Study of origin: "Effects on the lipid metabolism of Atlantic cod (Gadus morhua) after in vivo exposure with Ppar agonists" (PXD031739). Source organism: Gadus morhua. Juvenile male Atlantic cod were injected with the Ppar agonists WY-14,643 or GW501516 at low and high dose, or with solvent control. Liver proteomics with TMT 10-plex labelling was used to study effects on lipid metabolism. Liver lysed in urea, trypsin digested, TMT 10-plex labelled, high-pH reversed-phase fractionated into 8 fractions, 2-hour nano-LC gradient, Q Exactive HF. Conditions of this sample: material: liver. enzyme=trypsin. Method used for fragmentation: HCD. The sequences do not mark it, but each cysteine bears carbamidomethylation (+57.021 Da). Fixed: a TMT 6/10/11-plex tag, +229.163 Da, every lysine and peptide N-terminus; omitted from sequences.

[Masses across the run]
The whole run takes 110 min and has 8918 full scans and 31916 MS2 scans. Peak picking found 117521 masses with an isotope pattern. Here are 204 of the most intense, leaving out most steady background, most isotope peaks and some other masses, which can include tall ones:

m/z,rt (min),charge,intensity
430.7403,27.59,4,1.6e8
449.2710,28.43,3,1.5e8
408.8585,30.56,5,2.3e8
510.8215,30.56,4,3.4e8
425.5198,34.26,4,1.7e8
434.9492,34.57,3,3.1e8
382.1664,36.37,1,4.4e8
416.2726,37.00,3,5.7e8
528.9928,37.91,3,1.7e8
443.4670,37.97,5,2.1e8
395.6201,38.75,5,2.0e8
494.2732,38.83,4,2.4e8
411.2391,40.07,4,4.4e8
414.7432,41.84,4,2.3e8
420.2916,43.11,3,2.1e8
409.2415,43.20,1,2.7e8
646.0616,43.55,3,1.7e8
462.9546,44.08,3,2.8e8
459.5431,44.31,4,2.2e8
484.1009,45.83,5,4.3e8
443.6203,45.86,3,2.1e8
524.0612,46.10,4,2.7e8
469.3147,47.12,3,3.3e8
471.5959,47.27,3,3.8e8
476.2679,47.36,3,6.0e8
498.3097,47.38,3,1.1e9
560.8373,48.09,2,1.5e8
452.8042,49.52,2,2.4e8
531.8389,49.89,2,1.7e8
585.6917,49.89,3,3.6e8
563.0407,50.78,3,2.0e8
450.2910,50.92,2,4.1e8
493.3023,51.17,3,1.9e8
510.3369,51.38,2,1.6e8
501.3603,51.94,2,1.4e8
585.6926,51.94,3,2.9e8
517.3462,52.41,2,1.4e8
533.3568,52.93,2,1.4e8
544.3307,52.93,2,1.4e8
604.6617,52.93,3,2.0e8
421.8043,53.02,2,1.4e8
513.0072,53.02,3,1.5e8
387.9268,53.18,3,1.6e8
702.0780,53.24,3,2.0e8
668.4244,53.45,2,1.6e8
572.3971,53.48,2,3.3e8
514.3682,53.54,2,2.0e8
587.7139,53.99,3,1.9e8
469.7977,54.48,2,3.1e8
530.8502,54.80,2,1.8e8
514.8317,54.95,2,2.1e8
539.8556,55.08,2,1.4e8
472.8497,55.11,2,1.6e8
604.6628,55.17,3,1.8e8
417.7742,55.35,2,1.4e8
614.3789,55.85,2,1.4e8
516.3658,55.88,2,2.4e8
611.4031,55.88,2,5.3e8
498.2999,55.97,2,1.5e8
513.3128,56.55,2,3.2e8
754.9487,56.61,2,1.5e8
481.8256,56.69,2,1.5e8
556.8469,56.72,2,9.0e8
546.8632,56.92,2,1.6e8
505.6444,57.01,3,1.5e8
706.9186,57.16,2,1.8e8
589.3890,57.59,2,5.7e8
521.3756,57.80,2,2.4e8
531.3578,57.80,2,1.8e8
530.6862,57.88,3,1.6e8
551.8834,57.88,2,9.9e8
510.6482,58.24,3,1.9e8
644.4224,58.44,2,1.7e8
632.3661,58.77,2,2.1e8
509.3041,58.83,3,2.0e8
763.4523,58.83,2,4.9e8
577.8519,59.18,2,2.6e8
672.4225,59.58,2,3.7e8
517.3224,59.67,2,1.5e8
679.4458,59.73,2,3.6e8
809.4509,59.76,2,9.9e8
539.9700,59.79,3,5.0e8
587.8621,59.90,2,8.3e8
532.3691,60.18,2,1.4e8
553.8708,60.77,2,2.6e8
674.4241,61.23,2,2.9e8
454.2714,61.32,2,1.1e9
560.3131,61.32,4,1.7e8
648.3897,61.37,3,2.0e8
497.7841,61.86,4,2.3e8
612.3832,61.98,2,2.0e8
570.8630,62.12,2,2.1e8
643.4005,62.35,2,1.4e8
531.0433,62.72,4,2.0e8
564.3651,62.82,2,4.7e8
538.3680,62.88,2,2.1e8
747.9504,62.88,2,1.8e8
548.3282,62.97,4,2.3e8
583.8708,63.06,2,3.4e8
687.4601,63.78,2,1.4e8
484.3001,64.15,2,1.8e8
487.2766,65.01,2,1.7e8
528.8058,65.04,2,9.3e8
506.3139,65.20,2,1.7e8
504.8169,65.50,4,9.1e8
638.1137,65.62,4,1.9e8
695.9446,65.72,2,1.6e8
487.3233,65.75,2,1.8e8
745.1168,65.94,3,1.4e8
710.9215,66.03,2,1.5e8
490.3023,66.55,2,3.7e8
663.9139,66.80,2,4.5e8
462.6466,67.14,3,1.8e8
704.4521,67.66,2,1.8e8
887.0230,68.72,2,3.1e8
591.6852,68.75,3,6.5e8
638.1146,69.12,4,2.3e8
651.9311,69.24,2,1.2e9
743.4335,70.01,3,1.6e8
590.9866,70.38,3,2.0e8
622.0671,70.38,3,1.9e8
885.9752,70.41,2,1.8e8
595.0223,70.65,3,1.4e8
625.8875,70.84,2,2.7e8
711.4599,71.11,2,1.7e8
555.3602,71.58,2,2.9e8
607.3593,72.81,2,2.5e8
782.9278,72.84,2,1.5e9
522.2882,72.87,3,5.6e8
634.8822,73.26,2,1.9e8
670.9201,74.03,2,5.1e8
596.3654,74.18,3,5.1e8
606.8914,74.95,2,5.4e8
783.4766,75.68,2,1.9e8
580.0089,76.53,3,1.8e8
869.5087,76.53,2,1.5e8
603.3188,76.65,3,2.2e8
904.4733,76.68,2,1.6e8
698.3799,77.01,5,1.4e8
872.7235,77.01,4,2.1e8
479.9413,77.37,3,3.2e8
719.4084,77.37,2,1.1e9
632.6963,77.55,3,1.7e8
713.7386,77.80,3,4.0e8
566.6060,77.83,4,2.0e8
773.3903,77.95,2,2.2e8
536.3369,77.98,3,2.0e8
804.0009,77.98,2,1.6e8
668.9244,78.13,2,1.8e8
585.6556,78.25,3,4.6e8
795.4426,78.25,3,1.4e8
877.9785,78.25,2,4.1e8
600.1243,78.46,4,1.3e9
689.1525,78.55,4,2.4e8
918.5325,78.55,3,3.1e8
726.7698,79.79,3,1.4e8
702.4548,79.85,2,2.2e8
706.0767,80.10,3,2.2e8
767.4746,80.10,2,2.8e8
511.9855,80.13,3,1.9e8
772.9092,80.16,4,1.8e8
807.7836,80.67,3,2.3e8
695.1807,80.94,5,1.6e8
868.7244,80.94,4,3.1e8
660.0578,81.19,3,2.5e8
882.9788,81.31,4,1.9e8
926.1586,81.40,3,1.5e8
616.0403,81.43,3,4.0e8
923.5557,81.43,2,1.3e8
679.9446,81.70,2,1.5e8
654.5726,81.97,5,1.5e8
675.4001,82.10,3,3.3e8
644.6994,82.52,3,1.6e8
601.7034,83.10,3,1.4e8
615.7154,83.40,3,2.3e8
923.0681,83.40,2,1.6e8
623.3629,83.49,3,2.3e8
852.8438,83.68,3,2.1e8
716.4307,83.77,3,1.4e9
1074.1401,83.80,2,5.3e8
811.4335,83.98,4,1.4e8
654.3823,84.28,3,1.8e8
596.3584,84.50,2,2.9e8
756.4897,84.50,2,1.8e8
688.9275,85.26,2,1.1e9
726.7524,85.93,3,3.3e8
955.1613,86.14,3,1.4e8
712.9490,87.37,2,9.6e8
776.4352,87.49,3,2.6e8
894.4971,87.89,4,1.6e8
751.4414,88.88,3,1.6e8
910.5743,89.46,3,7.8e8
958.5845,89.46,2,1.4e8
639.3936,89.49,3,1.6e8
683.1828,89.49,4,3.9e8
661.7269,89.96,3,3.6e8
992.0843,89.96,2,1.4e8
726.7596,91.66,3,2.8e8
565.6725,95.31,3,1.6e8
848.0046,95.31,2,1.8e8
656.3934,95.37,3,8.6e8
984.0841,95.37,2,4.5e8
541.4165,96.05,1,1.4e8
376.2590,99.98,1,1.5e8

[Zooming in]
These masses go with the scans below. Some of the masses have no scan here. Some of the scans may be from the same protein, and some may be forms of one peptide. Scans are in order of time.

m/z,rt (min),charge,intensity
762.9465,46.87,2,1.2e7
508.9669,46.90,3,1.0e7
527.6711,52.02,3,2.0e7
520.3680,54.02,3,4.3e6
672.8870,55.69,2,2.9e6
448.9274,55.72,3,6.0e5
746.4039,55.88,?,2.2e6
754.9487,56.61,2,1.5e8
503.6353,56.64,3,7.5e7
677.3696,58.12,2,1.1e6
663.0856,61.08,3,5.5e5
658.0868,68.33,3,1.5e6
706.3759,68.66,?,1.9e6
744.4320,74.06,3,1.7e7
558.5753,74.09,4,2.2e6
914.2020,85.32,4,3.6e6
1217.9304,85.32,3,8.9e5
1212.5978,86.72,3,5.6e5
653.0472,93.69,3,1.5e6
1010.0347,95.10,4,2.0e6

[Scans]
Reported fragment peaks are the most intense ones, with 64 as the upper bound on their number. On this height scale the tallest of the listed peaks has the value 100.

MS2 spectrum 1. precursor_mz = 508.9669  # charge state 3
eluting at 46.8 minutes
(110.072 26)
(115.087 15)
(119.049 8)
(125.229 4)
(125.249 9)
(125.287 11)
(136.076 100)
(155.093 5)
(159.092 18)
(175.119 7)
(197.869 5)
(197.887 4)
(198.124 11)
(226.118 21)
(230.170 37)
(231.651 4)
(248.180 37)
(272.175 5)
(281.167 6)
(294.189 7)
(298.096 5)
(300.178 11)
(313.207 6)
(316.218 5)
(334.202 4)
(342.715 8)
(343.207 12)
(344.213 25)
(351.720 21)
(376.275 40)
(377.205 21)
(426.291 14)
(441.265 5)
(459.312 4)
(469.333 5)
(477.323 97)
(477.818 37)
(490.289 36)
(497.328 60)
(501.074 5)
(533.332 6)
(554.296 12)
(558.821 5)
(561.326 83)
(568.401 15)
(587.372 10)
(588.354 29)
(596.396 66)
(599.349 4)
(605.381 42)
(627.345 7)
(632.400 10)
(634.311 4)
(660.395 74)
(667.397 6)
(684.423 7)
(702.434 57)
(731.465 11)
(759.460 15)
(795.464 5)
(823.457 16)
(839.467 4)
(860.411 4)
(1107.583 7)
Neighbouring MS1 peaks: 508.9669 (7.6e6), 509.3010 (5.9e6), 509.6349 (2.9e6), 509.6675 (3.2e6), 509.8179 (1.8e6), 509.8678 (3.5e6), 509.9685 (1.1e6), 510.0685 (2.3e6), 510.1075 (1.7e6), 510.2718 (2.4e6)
Peaks accounted for: {"y1": 376.275, "y2": 477.323, "y3": 605.381, "y4": 702.434, "y4^2": 351.720, "b1": 377.205, "b2": 490.289, "b3": 561.326, "b4": 660.395, "b5": 823.457, "y2-H2O": 459.312, "y3-H2O": 587.372, "y3-NH3": 588.354, "y3-H2O^2": 294.189, "y4-H2O": 684.423, "y4-H2O^2": 342.715, "y4-NH3^2": 343.207, "b2-CH4SO": 426.291, "b3-CH4SO": 497.328, "b4-CH4SO": 596.396, "b5-CH4SO": 759.460, "a3": 533.332, "a4": 632.400, "a5": 795.464, "int PQ-CO": 198.124, "int PQ": 226.118, "immonium Y": 136.076, "tag ion": 230.170}
Possible identities:
  M[Oxidation]LAVYPQTK: very strong, 99%
Protein: Hemoglobin subunit alpha-1 (hba1, P84609) (or a close relative)

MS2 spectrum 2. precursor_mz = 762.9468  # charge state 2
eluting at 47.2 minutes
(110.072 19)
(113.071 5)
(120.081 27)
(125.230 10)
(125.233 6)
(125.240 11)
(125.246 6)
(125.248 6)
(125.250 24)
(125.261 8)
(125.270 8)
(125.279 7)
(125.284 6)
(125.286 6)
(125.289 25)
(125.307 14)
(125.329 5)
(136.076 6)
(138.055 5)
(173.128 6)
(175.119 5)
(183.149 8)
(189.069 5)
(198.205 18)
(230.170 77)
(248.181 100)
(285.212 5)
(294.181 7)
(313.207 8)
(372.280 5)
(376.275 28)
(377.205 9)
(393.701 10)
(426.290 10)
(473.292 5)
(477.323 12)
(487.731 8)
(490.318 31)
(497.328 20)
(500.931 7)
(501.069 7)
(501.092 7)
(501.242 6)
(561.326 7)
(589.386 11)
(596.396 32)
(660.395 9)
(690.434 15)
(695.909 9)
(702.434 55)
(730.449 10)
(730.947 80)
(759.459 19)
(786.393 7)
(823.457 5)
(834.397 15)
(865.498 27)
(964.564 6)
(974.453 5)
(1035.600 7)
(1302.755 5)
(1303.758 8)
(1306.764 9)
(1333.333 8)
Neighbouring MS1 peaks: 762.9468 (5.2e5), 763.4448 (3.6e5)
Same neutral mass as scan 1, at another charge and at about the same time. Shared peaks include scan 1's b1, b3, b4, b5, y1, y2 and y4.
Peaks accounted for: {"y1": 376.275, "y2": 477.323, "y4": 702.434, "y5": 865.498, "y6": 964.564, "y7": 1035.600, "b1": 377.205, "b3": 561.326, "b4": 660.395, "b5": 823.457, "b2-CH4SO": 426.290, "b3-CH4SO": 497.328, "b4-CH4SO": 596.396, "b5-CH4SO": 759.459, "precursor-CH4SO^2": 730.947, "immonium Y": 136.076, "tag ion": 230.170}
Possible identities:
  M[Oxidation]LAVYPQTK: very strong, 99%
Protein: Hemoglobin subunit alpha-1 (hba1, P84609) (or a close relative)

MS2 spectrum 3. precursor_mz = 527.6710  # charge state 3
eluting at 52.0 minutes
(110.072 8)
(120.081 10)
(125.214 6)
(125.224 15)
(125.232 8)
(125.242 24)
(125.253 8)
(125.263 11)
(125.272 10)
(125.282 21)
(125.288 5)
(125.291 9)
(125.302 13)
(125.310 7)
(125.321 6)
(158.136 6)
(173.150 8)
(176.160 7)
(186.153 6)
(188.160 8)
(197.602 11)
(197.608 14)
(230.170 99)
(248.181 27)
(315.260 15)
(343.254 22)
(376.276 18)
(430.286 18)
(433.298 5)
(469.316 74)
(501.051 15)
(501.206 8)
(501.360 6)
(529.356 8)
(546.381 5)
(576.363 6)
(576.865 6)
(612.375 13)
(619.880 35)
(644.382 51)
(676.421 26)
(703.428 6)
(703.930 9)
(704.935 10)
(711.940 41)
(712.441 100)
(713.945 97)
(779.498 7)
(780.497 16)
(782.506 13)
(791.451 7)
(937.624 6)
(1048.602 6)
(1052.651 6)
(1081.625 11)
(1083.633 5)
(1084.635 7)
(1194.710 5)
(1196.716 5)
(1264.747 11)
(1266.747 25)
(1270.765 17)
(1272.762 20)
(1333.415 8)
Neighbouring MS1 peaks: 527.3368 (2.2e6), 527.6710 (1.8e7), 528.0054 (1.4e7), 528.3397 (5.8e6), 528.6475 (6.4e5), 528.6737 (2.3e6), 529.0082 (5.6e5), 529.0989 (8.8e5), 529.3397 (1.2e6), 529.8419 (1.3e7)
Peaks accounted for: {"y1": 376.276, "y4": 937.624, "y4^2": 469.316, "y5": 1052.651, "y6^2": 576.363, "y7^2": 619.880, "b1": 343.254, "b2": 430.286, "b3": 529.356, "b4": 644.382, "b5": 791.451, "a1": 315.260, "a3": 501.360, "immonium F": 120.081, "tag ion": 230.170, "y6^2 iso1": 576.865}
Possible identities:
  LSVDFGKK: very strong, 99%
Protein: Tubulin alpha chain-like (LOC115533128, A0A8C5CHS7)

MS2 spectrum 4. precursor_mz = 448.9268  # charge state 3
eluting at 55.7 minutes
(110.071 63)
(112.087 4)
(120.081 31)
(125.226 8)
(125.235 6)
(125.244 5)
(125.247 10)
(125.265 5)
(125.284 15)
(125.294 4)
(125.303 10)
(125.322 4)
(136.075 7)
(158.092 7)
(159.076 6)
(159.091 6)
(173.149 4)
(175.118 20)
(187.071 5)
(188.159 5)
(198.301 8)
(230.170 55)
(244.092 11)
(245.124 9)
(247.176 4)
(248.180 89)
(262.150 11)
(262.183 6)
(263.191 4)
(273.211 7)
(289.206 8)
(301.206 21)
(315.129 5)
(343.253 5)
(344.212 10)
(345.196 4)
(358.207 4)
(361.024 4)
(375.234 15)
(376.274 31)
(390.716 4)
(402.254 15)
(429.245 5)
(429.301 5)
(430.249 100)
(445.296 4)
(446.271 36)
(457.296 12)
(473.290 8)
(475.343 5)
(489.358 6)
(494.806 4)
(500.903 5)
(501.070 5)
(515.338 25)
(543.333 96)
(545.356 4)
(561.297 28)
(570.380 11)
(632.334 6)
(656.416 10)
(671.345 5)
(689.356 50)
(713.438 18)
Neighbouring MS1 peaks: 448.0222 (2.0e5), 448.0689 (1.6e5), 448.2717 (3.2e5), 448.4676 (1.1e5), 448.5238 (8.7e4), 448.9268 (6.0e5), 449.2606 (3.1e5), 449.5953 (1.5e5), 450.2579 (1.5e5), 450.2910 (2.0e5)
Peaks accounted for: {"y1": 175.118, "y2": 262.150, "y3": 375.234, "y4": 446.271, "y5": 561.297, "y6": 632.334, "y7": 689.356, "b1": 301.206, "b2": 430.249, "b3": 543.333, "b4": 656.416, "b5": 713.438, "y1-NH3": 158.092, "y2-NH3": 245.124, "y3-NH3": 358.207, "y4-NH3": 429.245, "y7-H2O": 671.345, "a1": 273.211, "a2": 402.254, "a3": 515.338, "int AD-CO": 159.076, "int AD": 187.071, "int GAD": 244.092, "int GADA": 315.129, "immonium R-NH3": 112.087, "tag ion": 230.170}
Possible identities:
  AELIGADALSR: very strong, 99%
Protein: Hemoglobin subunit alpha-1 (hba1, P84609) (or a close relative)

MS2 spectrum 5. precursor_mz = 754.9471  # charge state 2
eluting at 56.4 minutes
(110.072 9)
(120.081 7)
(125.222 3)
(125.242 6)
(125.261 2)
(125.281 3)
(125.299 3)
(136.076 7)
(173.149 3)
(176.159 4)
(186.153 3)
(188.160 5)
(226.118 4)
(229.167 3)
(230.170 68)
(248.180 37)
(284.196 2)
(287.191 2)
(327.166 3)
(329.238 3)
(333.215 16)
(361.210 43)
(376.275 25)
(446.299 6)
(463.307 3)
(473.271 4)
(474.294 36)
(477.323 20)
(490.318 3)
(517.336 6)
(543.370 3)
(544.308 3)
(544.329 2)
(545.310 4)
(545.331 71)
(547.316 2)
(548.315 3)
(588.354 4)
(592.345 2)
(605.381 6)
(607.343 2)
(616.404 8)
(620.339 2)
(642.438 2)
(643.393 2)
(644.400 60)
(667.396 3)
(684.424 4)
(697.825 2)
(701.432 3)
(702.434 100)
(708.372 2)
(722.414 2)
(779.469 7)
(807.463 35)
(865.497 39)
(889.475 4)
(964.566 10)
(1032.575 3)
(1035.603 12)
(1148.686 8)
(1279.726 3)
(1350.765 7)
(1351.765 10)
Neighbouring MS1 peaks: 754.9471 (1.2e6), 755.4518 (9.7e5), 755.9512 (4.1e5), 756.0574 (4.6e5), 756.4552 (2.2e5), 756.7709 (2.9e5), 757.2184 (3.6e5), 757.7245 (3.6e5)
Against scan 1, the neutral mass is about 16.00 Da lighter. Shared peaks include scan 1's y1, y2, y3 and y4. Shifted by that mass: scan 1's b1 to 361.210, b2 to 474.294, b3 to 545.331, b4 to 644.400, b5 to 807.463.
Peaks accounted for: {"y1": 376.275, "y2": 477.323, "y3": 605.381, "y4": 702.434, "y5": 865.497, "y6": 964.566, "y7": 1035.603, "y8": 1148.686, "b1": 361.210, "b2": 474.294, "b3": 545.331, "b4": 644.400, "b5": 807.463, "b7": 1032.575, "y3-NH3": 588.354, "y4-H2O": 684.424, "a1": 333.215, "a2": 446.299, "a3": 517.336, "a4": 616.404, "a5": 779.469, "int PQ": 226.118, "int LAV": 284.196, "int PQT": 327.166, "immonium Y": 136.076, "tag ion": 230.170}
Possible identities:
  MLAVYPQTK: very strong, 99%
Protein: Hemoglobin subunit alpha-1 (hba1, P84609) (or a close relative)

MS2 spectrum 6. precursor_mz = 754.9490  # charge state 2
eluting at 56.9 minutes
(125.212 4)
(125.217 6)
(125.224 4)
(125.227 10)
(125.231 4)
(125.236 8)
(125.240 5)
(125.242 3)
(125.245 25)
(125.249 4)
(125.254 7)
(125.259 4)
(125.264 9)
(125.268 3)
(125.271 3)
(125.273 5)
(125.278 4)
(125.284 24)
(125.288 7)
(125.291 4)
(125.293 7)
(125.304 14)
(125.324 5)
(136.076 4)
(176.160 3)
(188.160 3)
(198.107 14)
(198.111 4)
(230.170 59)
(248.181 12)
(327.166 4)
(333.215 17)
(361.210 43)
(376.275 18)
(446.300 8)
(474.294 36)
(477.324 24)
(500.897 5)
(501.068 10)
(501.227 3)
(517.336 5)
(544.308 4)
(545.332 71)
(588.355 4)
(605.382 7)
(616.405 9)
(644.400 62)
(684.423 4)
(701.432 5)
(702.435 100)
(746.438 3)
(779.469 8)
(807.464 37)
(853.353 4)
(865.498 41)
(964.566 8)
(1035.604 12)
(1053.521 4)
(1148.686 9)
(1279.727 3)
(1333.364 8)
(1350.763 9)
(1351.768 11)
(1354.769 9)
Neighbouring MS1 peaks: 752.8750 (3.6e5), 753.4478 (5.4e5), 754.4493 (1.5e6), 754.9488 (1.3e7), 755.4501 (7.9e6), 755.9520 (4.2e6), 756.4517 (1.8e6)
Same precursor as scan 5. The peaks in common include scan 5's y1, y2, y3, y4, y5, y6, y7 and y8.
Peaks accounted for: {"y1": 376.275, "y2": 477.324, "y3": 605.382, "y4": 702.435, "y5": 865.498, "y6": 964.566, "y7": 1035.604, "y8": 1148.686, "b1": 361.210, "b2": 474.294, "b3": 545.332, "b4": 644.400, "b5": 807.464, "y3-NH3": 588.355, "y4-H2O": 684.423, "a1": 333.215, "a2": 446.300, "a3": 517.336, "a4": 616.405, "a5": 779.469, "precursor-NH3^2": 746.438, "int PQT": 327.166, "immonium Y": 136.076, "tag ion": 230.170}
Possible identities:
  MLAVYPQTK: very strong, 99%
Protein: Hemoglobin subunit alpha-1 (hba1, P84609) (or a close relative)

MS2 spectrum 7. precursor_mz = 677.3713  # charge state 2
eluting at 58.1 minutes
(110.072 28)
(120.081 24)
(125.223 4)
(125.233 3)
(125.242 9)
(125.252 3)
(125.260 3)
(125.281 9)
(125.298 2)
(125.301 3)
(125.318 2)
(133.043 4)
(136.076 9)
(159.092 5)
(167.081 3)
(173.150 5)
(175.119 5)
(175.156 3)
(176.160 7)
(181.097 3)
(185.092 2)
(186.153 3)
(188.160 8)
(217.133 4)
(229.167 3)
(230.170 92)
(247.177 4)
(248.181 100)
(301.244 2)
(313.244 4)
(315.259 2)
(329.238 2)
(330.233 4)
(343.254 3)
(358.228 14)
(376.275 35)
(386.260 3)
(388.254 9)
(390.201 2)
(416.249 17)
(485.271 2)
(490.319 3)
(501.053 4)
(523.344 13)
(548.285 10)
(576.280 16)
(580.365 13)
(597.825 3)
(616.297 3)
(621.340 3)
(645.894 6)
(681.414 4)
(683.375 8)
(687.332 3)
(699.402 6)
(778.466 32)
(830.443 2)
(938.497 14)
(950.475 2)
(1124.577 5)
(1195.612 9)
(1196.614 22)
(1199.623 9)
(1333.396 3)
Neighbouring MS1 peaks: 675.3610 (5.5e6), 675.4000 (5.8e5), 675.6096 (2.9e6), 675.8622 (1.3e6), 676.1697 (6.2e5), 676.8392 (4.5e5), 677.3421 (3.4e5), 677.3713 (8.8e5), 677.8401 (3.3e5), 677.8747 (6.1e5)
Peaks accounted for: {"y1": 376.275, "y2": 523.344, "y3": 580.365, "y4": 681.414, "y5": 778.466, "y6": 938.497, "b1": 416.249, "b2": 576.280, "a1": 388.254, "a2": 548.285, "immonium F": 120.081, "immonium C(cam)": 133.043, "immonium W": 159.092, "tag ion": 230.170}
Possible identities:
  WCPTGFK: very strong, 99%
Protein: Tubulin alpha chain-like (LOC115533128, A0A8C5CHS7)

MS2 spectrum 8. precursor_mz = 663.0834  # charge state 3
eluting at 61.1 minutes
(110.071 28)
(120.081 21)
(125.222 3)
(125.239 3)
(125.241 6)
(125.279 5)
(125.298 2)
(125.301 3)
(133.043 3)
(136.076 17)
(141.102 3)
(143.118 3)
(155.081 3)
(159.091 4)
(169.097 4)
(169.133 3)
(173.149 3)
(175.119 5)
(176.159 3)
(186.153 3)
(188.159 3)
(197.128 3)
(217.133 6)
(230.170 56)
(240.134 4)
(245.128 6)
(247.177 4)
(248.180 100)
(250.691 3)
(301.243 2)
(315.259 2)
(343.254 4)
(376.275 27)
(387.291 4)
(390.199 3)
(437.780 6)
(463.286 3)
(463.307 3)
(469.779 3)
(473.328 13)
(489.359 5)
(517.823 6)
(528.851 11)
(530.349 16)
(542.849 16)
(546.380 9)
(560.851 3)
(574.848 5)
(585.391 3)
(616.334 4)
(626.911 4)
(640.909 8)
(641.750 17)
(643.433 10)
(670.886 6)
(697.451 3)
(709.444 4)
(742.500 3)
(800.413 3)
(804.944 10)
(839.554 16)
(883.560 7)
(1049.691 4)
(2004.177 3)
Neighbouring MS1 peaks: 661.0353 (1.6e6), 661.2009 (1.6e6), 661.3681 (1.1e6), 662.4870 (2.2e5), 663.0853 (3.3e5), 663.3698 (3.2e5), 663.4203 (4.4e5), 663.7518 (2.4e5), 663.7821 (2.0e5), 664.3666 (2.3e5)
Peaks accounted for: {"y1": 376.275, "y2": 473.328, "y3": 530.349, "y4": 643.433, "y5": 742.500, "y6": 839.554, "y8": 1049.691, "b4^2": 469.779, "b6^2": 574.848, "precursor-CH4SO^3": 641.750, "immonium F": 120.081, "tag ion": 230.170}
Possible identities:
  M[Oxidation]GFKPLPVLGPK: strong, 95%
Protein: Saccharopine dehydrogenase-like oxidoreductase (LOC115534181, A0A8C5AFM8)

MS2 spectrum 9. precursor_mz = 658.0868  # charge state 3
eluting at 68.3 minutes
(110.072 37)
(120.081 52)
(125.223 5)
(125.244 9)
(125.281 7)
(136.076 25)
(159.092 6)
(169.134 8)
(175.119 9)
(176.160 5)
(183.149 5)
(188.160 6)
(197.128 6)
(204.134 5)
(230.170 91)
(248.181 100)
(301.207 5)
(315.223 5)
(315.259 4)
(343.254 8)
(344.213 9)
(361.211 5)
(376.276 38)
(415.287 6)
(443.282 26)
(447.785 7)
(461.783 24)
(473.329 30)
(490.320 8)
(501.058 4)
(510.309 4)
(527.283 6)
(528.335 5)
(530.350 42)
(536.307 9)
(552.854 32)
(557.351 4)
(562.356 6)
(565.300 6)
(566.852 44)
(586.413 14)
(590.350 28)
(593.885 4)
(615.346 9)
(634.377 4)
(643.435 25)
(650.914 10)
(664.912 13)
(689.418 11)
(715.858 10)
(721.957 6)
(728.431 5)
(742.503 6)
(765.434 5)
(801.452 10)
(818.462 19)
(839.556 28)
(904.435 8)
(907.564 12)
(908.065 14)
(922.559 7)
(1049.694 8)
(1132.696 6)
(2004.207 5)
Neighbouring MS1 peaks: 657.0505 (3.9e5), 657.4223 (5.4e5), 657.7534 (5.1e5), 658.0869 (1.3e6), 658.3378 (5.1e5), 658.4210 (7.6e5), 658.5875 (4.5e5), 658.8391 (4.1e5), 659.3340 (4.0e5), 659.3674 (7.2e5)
Peaks accounted for: {"y1": 376.276, "y2": 473.329, "y3": 530.350, "y4": 643.435, "y5": 742.503, "y6": 839.556, "y8": 1049.694, "b1": 361.211, "b3": 565.300, "b4": 922.559, "b4^2": 461.783, "b5^2": 510.309, "b6": 1132.696, "b6^2": 566.852, "b8^2": 664.912, "int GFK": 562.356, "immonium F": 120.081, "tag ion": 230.170}
Possible identities:
  MGFKPLPVLGPK via the M+1 peak: very strong, 99%
Protein: Saccharopine dehydrogenase-like oxidoreductase (LOC115534181, A0A8C5AFM8)

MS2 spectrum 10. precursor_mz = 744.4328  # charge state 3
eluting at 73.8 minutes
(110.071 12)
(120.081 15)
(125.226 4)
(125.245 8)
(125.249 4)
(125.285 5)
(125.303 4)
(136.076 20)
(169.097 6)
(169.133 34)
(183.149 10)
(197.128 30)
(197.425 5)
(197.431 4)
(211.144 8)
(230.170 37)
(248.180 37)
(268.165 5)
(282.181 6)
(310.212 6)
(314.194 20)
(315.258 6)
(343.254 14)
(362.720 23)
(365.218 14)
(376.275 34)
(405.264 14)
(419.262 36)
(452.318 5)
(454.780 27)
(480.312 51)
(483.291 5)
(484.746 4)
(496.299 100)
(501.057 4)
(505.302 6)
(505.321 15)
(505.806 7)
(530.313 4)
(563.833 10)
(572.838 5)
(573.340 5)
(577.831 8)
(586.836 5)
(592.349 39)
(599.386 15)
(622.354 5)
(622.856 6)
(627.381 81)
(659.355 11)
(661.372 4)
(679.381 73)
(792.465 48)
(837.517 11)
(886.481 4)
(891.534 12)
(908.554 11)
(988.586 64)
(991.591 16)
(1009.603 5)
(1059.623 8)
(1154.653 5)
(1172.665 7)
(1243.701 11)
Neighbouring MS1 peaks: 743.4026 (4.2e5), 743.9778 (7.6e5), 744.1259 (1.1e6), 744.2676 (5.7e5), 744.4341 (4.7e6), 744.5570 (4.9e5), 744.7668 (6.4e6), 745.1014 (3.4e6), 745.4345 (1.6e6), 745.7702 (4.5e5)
Peaks accounted for: {"y1": 376.275, "y2": 505.321, "y3": 592.349, "y4": 679.381, "y5": 792.465, "y6": 891.534, "y7": 988.586, "y8": 1059.623, "y8^2": 530.313, "b1": 343.254, "b2": 480.312, "b3": 627.381, "b3^2": 314.194, "b4^2": 362.720, "b5": 837.517, "b5^2": 419.262, "b6": 908.554, "b6^2": 454.780, "b7": 1009.603, "b7^2": 505.302, "b8": 1172.665, "b8^2": 586.836, "b9": 1243.701, "b9^2": 622.354, "y4-H2O": 661.372, "b7-H2O": 991.591, "b7-H2O^2": 496.299, "b8-H2O": 1154.653, "b8-H2O^2": 577.831, "a1": 315.258, "a2": 452.318, "a3": 599.386, "int AP": 169.097, "int PV-CO": 169.133, "int PL-CO": 183.149, "int PV": 197.128, "int PL": 211.144, "int APV": 268.165, "int PLA": 282.181, "int PVI": 310.212, "immonium H": 110.071, "immonium F": 120.081, "immonium Y": 136.076, "tag ion": 230.170, "b7^2 iso1": 505.806, "b9^2 iso1": 622.856}
Possible identities:
  IHFPLATYAPVISSEK: very strong, 99%
Protein: a variant or close relative of Tubulin alpha chain-like (LOC115533128, A0A8C5CHS7)

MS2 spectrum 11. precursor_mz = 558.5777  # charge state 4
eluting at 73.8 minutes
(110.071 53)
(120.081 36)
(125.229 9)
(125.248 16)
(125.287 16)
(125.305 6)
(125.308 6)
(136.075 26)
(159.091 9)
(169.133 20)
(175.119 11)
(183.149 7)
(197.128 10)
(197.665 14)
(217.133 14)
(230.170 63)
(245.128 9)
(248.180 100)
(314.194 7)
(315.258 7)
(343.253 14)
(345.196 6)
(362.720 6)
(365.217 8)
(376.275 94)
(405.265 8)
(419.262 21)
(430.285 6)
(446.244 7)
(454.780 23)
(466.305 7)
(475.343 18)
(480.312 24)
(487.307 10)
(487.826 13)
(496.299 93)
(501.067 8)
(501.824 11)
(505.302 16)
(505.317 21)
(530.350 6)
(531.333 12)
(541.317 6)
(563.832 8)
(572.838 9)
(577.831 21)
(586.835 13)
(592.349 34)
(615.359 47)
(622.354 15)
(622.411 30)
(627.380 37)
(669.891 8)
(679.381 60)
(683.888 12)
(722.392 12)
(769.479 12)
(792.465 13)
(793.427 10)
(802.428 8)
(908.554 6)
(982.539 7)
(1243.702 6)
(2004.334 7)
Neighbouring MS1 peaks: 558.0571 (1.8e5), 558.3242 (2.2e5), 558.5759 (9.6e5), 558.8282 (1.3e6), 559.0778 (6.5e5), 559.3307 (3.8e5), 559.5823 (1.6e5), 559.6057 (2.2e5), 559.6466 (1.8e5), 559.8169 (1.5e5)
The same neutral mass as scan 10, in a different charge state and at about the same time. Shared peaks include that scan's b8^2, b9, b9^2, y1, y2, y3, y4 and y5.
Peaks accounted for: {"y1": 376.275, "y2": 505.317, "y3": 592.349, "y4": 679.381, "y5": 792.465, "b1": 343.253, "b2": 480.312, "b3": 627.380, "b3^2": 314.194, "b4^2": 362.720, "b5^2": 419.262, "b6": 908.554, "b6^2": 454.780, "b7^2": 505.302, "b8^2": 586.835, "b9": 1243.702, "b9^2": 622.354, "y2-H2O": 487.307, "b7-H2O^2": 496.299, "b8-H2O^2": 577.831, "a1": 315.258, "int PV-CO": 169.133, "int PV": 197.128, "int FP-CO": 217.133, "int FP": 245.128, "immonium H": 110.071, "immonium F": 120.081, "immonium Y": 136.075, "tag ion": 230.170}
Possible identities:
  IHFPLATYAPVISSEK: very strong, 99%
Protein: a variant or close relative of Tubulin alpha chain-like (LOC115533128, A0A8C5CHS7)

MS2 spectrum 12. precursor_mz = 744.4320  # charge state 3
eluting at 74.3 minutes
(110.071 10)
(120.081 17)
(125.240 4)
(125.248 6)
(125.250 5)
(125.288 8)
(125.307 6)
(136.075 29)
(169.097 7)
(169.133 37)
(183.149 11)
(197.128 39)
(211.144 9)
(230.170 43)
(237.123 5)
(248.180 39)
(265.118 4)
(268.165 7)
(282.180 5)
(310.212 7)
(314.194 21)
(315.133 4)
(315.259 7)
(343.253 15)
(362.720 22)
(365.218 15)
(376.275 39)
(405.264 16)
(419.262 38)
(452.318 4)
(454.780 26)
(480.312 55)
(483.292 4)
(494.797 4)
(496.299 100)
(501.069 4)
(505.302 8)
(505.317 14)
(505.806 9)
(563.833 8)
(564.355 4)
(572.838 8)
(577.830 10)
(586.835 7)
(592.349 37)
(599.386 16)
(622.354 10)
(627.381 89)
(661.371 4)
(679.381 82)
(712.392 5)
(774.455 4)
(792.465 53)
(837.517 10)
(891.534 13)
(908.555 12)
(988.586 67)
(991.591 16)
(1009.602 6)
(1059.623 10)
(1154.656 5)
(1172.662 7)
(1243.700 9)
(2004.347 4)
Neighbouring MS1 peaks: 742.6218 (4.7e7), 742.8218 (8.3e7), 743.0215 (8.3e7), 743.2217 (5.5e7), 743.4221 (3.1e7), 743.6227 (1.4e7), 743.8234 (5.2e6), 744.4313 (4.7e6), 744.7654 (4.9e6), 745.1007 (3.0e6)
The same precursor as scan 10. The peaks in common include that scan's y1, y2, y3, y4, y5, y6, y7 and y8.
Peaks accounted for: {"y1": 376.275, "y2": 505.317, "y3": 592.349, "y4": 679.381, "y5": 792.465, "y6": 891.534, "y7": 988.586, "y7^2": 494.797, "y8": 1059.623, "b1": 343.253, "b2": 480.312, "b3": 627.381, "b3^2": 314.194, "b4^2": 362.720, "b5": 837.517, "b5^2": 419.262, "b6": 908.555, "b6^2": 454.780, "b7": 1009.602, "b7^2": 505.302, "b8": 1172.662, "b8^2": 586.835, "b9": 1243.700, "b9^2": 622.354, "y4-H2O": 661.371, "y5-H2O": 774.455, "b7-H2O": 991.591, "b7-H2O^2": 496.299, "b8-H2O": 1154.656, "b8-H2O^2": 577.830, "a1": 315.259, "a2": 452.318, "a3": 599.386, "int AP": 169.097, "int PV-CO": 169.133, "int PL-CO": 183.149, "int PV": 197.128, "int PL": 211.144, "int TY-CO": 237.123, "int TY": 265.118, "int APV": 268.165, "int PLA": 282.180, "int PVI": 310.212, "immonium H": 110.071, "immonium F": 120.081, "immonium Y": 136.075, "tag ion": 230.170, "b7^2 iso1": 505.806}
Possible identities:
  IHFPLATYAPVISSEK: very strong, 99%
Protein: a variant or close relative of Tubulin alpha chain-like (LOC115533128, A0A8C5CHS7)

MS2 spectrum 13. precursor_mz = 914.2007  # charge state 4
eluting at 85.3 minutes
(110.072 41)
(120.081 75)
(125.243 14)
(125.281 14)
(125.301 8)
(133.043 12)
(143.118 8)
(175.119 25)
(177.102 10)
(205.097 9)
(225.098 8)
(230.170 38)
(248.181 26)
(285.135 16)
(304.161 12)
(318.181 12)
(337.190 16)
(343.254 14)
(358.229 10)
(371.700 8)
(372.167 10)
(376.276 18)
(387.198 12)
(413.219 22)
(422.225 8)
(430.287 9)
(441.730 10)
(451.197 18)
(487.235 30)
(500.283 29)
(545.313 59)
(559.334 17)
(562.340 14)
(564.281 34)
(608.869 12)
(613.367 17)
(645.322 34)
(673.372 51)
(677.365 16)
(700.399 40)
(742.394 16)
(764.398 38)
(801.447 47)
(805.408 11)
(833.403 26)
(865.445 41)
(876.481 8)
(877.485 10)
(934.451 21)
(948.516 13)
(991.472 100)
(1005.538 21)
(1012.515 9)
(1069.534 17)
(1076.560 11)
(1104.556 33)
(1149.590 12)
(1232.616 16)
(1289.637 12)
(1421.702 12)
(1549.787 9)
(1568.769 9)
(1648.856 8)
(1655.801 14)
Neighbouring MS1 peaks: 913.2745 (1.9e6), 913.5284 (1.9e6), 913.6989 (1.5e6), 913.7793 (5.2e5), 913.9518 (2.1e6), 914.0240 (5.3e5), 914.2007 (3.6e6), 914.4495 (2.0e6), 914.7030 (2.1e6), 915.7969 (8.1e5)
Peaks accounted for: {"y1": 175.119, "y2": 304.161, "y3": 451.197, "y4": 564.281, "y5": 677.365, "y6": 764.398, "y7": 865.445, "y8": 1012.515, "y9": 1069.534, "b1": 343.254, "b2": 430.287, "b3": 545.313, "b4": 673.372, "b5": 833.403, "b6": 934.451, "b7": 991.472, "b8": 1104.556, "b9": 1232.616, "b10": 1289.637, "b12": 1549.787, "b13": 1648.856, "y3-CH4SO": 387.198, "y4-CH4SO": 500.283, "y5-CH4SO": 613.367, "y6-CH4SO": 700.399, "y7-CH4SO": 801.447, "y8-CH4SO": 948.516, "y9-CH4SO": 1005.538, "y11-CH4SO": 1149.590, "y15-CH4SO": 1421.702, "y16-CH4SO": 1568.769, "y17-CH4SO": 1655.801, "a5": 805.408, "a8": 1076.560, "int GF-CO": 177.102, "int GF": 205.097, "int HS": 225.098, "int FH": 285.135, "int GFL": 318.181, "int FHS": 372.167, "immonium H": 110.072, "immonium F": 120.081, "immonium C(cam)": 133.043, "tag ion": 230.170}
Possible identities:
  LSDQCTGLQGFLVFHSFGGGTGSGFTSLLM[Oxidation]ER via the M+2 peak: very strong, 99%
Protein: Tubulin alpha chain-like (LOC115533128, A0A8C5CHS7)

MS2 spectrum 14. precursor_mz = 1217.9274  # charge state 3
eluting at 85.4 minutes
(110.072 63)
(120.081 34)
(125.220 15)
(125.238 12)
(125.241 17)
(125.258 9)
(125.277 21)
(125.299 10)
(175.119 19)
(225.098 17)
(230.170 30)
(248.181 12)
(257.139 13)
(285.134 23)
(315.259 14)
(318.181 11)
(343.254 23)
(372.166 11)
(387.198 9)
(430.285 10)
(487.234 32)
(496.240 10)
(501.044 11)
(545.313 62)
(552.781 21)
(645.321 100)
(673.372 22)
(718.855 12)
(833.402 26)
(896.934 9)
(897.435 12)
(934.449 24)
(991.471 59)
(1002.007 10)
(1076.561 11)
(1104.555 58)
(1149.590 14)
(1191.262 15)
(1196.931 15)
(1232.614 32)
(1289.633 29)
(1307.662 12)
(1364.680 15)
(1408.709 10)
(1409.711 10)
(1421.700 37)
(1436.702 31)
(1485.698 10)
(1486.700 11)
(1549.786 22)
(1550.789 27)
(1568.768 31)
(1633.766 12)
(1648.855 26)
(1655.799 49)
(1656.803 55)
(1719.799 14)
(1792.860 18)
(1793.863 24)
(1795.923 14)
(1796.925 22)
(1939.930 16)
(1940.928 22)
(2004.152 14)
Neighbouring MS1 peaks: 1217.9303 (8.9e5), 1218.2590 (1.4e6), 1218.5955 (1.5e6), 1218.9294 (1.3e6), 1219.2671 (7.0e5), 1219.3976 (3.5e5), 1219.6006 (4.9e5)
Peaks accounted for: {"y1": 175.119, "y15": 1485.698, "y17": 1719.799, "b1": 343.254, "b2": 430.285, "b3": 545.313, "b4": 673.372, "b5": 833.402, "b6": 934.449, "b7": 991.471, "b8": 1104.555, "b9": 1232.614, "b10": 1289.633, "b11": 1436.702, "b12": 1549.786, "b13": 1648.855, "b14": 1795.923, "y3-CH4SO": 387.198, "y11-CH4SO": 1149.590, "y13-CH4SO": 1307.662, "y14-CH4SO": 1364.680, "y15-CH4SO": 1421.700, "y16-CH4SO": 1568.768, "y17-CH4SO": 1655.799, "y18-CH4SO": 1792.860, "y19-CH4SO": 1939.930, "a1": 315.259, "a8": 1076.561, "a11": 1408.709, "int HS": 225.098, "int FH-CO": 257.139, "int FH": 285.134, "int GFL": 318.181, "int FHS": 372.166, "immonium H": 110.072, "immonium F": 120.081, "tag ion": 230.170, "a11 iso1": 1409.711, "y15 iso1": 1486.700, "b12 iso1": 1550.789, "y17-CH4SO iso1": 1656.803, "y18-CH4SO iso1": 1793.863, "b14 iso1": 1796.925, "y19-CH4SO iso1": 1940.928}
Possible identities:
  LSDQCTGLQGFLVFHSFGGGTGSGFTSLLM[Oxidation]ER: very strong, 99%
Protein: Tubulin alpha chain-like (LOC115533128, A0A8C5CHS7)

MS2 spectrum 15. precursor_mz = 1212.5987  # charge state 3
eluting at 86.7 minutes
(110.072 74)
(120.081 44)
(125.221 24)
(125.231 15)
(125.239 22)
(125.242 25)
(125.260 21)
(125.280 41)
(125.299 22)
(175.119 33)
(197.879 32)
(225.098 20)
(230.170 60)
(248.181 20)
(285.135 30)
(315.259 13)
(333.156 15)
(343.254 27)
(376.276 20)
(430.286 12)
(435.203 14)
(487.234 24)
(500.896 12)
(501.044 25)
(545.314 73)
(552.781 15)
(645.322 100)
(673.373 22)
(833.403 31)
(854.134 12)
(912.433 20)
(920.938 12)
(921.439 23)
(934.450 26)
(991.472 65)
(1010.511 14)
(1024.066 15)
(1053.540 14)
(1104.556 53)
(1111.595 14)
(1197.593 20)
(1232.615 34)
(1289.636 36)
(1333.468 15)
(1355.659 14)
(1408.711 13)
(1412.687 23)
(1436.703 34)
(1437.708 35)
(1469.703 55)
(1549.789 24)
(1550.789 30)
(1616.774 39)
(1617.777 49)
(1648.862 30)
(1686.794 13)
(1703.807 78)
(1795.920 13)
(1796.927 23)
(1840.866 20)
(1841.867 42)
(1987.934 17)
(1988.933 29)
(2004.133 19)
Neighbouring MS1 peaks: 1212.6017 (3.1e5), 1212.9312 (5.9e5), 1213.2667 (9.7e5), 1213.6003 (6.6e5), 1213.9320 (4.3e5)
Against scan 14, this peptide measures about 15.99 Da lighter. Shared peaks include scan 14's b8, b9, b10, b11, b12, b13, b14 and y1. Moved by the same mass: that scan's y15 to 1469.703, y17 to 1703.807.
Peaks accounted for: {"y1": 175.119, "y3": 435.203, "y9": 1053.540, "y11": 1197.593, "y13": 1355.659, "y14": 1412.687, "y15": 1469.703, "y16": 1616.774, "y17": 1703.807, "y18": 1840.866, "y18^2": 920.938, "y19": 1987.934, "b1": 343.254, "b2": 430.286, "b3": 545.314, "b4": 673.373, "b5": 833.403, "b6": 934.450, "b7": 991.472, "b8": 1104.556, "b9": 1232.615, "b10": 1289.636, "b11": 1436.703, "b12": 1549.789, "b13": 1648.862, "b14": 1795.920, "b16^2": 1010.511, "y17-NH3": 1686.794, "a1": 315.259, "a11": 1408.711, "int HS": 225.098, "int FH": 285.135, "int QGF": 333.156, "immonium H": 110.072, "immonium F": 120.081, "tag ion": 230.170, "y18^2 iso1": 921.439, "b11 iso1": 1437.708, "b12 iso1": 1550.789, "y16 iso1": 1617.777, "b14 iso1": 1796.927, "y18 iso1": 1841.867, "y19 iso1": 1988.933}
Possible identities:
  LSDQCTGLQGFLVFHSFGGGTGSGFTSLLMER: very strong, 99%
Protein: Tubulin alpha chain-like (LOC115533128, A0A8C5CHS7)

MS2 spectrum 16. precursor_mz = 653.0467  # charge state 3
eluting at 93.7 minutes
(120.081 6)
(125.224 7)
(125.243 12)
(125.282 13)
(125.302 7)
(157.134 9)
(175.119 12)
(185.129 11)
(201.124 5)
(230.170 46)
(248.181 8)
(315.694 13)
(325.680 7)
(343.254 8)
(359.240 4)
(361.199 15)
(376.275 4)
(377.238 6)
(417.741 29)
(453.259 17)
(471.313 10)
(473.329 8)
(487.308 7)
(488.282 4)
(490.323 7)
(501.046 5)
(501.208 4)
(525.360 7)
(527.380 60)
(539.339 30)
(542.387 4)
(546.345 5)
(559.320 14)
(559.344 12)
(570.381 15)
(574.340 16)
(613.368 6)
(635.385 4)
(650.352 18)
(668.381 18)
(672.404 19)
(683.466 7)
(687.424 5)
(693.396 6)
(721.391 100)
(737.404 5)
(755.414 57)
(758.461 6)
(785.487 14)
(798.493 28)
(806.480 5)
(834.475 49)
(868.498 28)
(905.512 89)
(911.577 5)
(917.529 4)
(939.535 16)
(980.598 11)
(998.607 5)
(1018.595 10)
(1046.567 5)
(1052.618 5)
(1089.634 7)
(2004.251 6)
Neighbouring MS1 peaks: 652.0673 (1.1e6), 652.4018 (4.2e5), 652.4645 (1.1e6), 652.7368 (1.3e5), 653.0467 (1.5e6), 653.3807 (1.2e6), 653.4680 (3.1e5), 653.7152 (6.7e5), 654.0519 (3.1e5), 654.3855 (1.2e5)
Peaks accounted for: {"y2": 539.339, "y3": 668.381, "y4": 755.414, "y5": 868.498, "y6": 939.535, "y7": 1052.618, "b1": 377.238, "b2": 490.323, "b3": 650.352, "b4": 721.391, "b5": 834.475, "b6": 905.512, "b7": 1018.595, "b8": 1089.634, "y4-H2O": 737.404, "a4": 693.396, "a5": 806.480, "int AL-CO": 157.134, "int AL": 185.129, "int LS": 201.124, "int EK": 487.308, "int SEK": 574.340, "int LSEK": 687.424, "immonium F": 120.081, "tag ion": 230.170}
Possible identities:
  FLCALALALSEKY: very strong, 99%
Protein: a variant or close relative of Hemoglobin subunit alpha-1 (hba1, P84609)

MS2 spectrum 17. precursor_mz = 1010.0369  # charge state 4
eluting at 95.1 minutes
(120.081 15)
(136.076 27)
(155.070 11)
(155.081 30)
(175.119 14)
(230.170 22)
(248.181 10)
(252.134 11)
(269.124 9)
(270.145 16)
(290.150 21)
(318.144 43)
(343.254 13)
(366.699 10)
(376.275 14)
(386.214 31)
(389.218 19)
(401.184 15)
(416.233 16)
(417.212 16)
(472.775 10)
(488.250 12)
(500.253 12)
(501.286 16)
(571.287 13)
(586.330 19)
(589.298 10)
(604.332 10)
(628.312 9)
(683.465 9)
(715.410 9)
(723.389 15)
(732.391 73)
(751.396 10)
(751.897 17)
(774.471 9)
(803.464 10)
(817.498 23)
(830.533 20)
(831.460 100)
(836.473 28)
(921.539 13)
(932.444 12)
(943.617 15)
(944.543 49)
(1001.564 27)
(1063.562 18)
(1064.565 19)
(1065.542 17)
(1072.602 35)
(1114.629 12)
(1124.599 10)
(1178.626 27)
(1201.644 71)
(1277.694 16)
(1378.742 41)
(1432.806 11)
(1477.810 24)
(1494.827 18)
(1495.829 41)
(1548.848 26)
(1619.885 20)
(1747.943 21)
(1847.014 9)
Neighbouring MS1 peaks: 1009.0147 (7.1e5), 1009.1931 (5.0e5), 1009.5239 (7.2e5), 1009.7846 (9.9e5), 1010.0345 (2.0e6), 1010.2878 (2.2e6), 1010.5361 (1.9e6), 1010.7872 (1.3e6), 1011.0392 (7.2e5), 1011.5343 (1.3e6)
Peaks accounted for: {"y1": 175.119, "y3": 386.214, "y5": 586.330, "y6": 723.389, "y7": 836.473, "y9": 1065.542, "y10": 1178.626, "y11": 1277.694, "y12": 1378.742, "y13": 1477.810, "y14": 1548.848, "y15": 1619.885, "y16": 1747.943, "y17": 1847.014, "b1": 343.254, "b3": 604.332, "b4": 732.391, "b5": 831.460, "b6": 944.543, "b7": 1001.564, "b8": 1072.602, "b9": 1201.644, "a5": 803.464, "int PG": 155.081, "int ATP-H2O": 252.134, "int ATP": 270.145, "int PGY": 318.144, "int PATM": 401.184, "int PGYV": 417.212, "int PGYVA": 488.250, "int PATMV": 500.253, "int PGYVAT": 589.298, "int PATMVQ": 628.312, "immonium Y": 136.076, "tag ion": 230.170}
Possible identities:
  ICTQVIGAEPGYVATPATMVQAAVTVLNDLHSLPNR via the M+1 peak: very strong, 99%
Protein: Saccharopine dehydrogenase-like oxidoreductase (LOC115534181, A0A8C5AFM8)

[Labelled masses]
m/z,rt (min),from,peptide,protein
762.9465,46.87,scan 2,M[Oxidation]LAVYPQTK,hba1 (or a close relative)
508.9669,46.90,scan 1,M[Oxidation]LAVYPQTK,hba1 (or a close relative)
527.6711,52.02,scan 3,LSVDFGKK,Tubulin alpha chain-like (A0A8C5CHS7)
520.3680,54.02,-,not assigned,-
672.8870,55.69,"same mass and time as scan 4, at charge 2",AELIGADALSR,hba1 (or a close relative)
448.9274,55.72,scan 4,AELIGADALSR,hba1 (or a close relative)
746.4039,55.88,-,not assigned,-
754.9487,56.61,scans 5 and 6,MLAVYPQTK,hba1 (or a close relative)
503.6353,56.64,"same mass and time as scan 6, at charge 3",MLAVYPQTK,hba1 (or a close relative)
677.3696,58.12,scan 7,WCPTGFK,Tubulin alpha chain-like (A0A8C5CHS7)
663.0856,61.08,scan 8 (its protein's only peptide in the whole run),M[Oxidation]GFKPLPVLGPK,Saccharopine dehydrogenase-like oxidoreductase (A0A8C5AFM8) (rests on one peptide)
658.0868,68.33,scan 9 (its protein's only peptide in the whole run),MGFKPLPVLGPK via the M+1 peak,Saccharopine dehydrogenase-like oxidoreductase (A0A8C5AFM8) (rests on one peptide)
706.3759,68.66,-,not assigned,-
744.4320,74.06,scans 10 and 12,IHFPLATYAPVISSEK,a variant or close relative of Tubulin alpha chain-like (A0A8C5CHS7)
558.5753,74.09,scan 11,IHFPLATYAPVISSEK,a variant or close relative of Tubulin alpha chain-like (A0A8C5CHS7)
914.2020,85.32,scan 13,LSDQCTGLQGFLVFHSFGGGTGSGFTSLLM[Oxidation]ER via the M+2 peak,Tubulin alpha chain-like (A0A8C5CHS7)
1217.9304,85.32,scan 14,LSDQCTGLQGFLVFHSFGGGTGSGFTSLLM[Oxidation]ER,Tubulin alpha chain-like (A0A8C5CHS7)
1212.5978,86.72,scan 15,LSDQCTGLQGFLVFHSFGGGTGSGFTSLLMER,Tubulin alpha chain-like (A0A8C5CHS7)
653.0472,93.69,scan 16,FLCALALALSEKY,a variant or close relative of hba1
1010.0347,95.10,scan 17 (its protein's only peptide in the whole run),ICTQVIGAEPGYVATPATMVQAAVTVLNDLHSLPNR via the M+1 peak,Saccharopine dehydrogenase-like oxidoreductase (A0A8C5AFM8) (rests on one peptide)

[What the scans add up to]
- Scans 1, 2, 4, 5, 6 and 16: 3 peptides of Hemoglobin subunit alpha-1 (hba1, P84609) or of its close relatives.
- Scans 3, 7, 10, 11, 12, 13, 14 and 15: 4 peptides of Tubulin alpha chain-like (LOC115533128, A0A8C5CHS7) or of its close relatives.
- Scans 8, 9 and 17: 2 peptides of Saccharopine dehydrogenase-like oxidoreductase (LOC115534181, A0A8C5AFM8). These scans cover residues 219-230 and 362-397 of its 429 residues.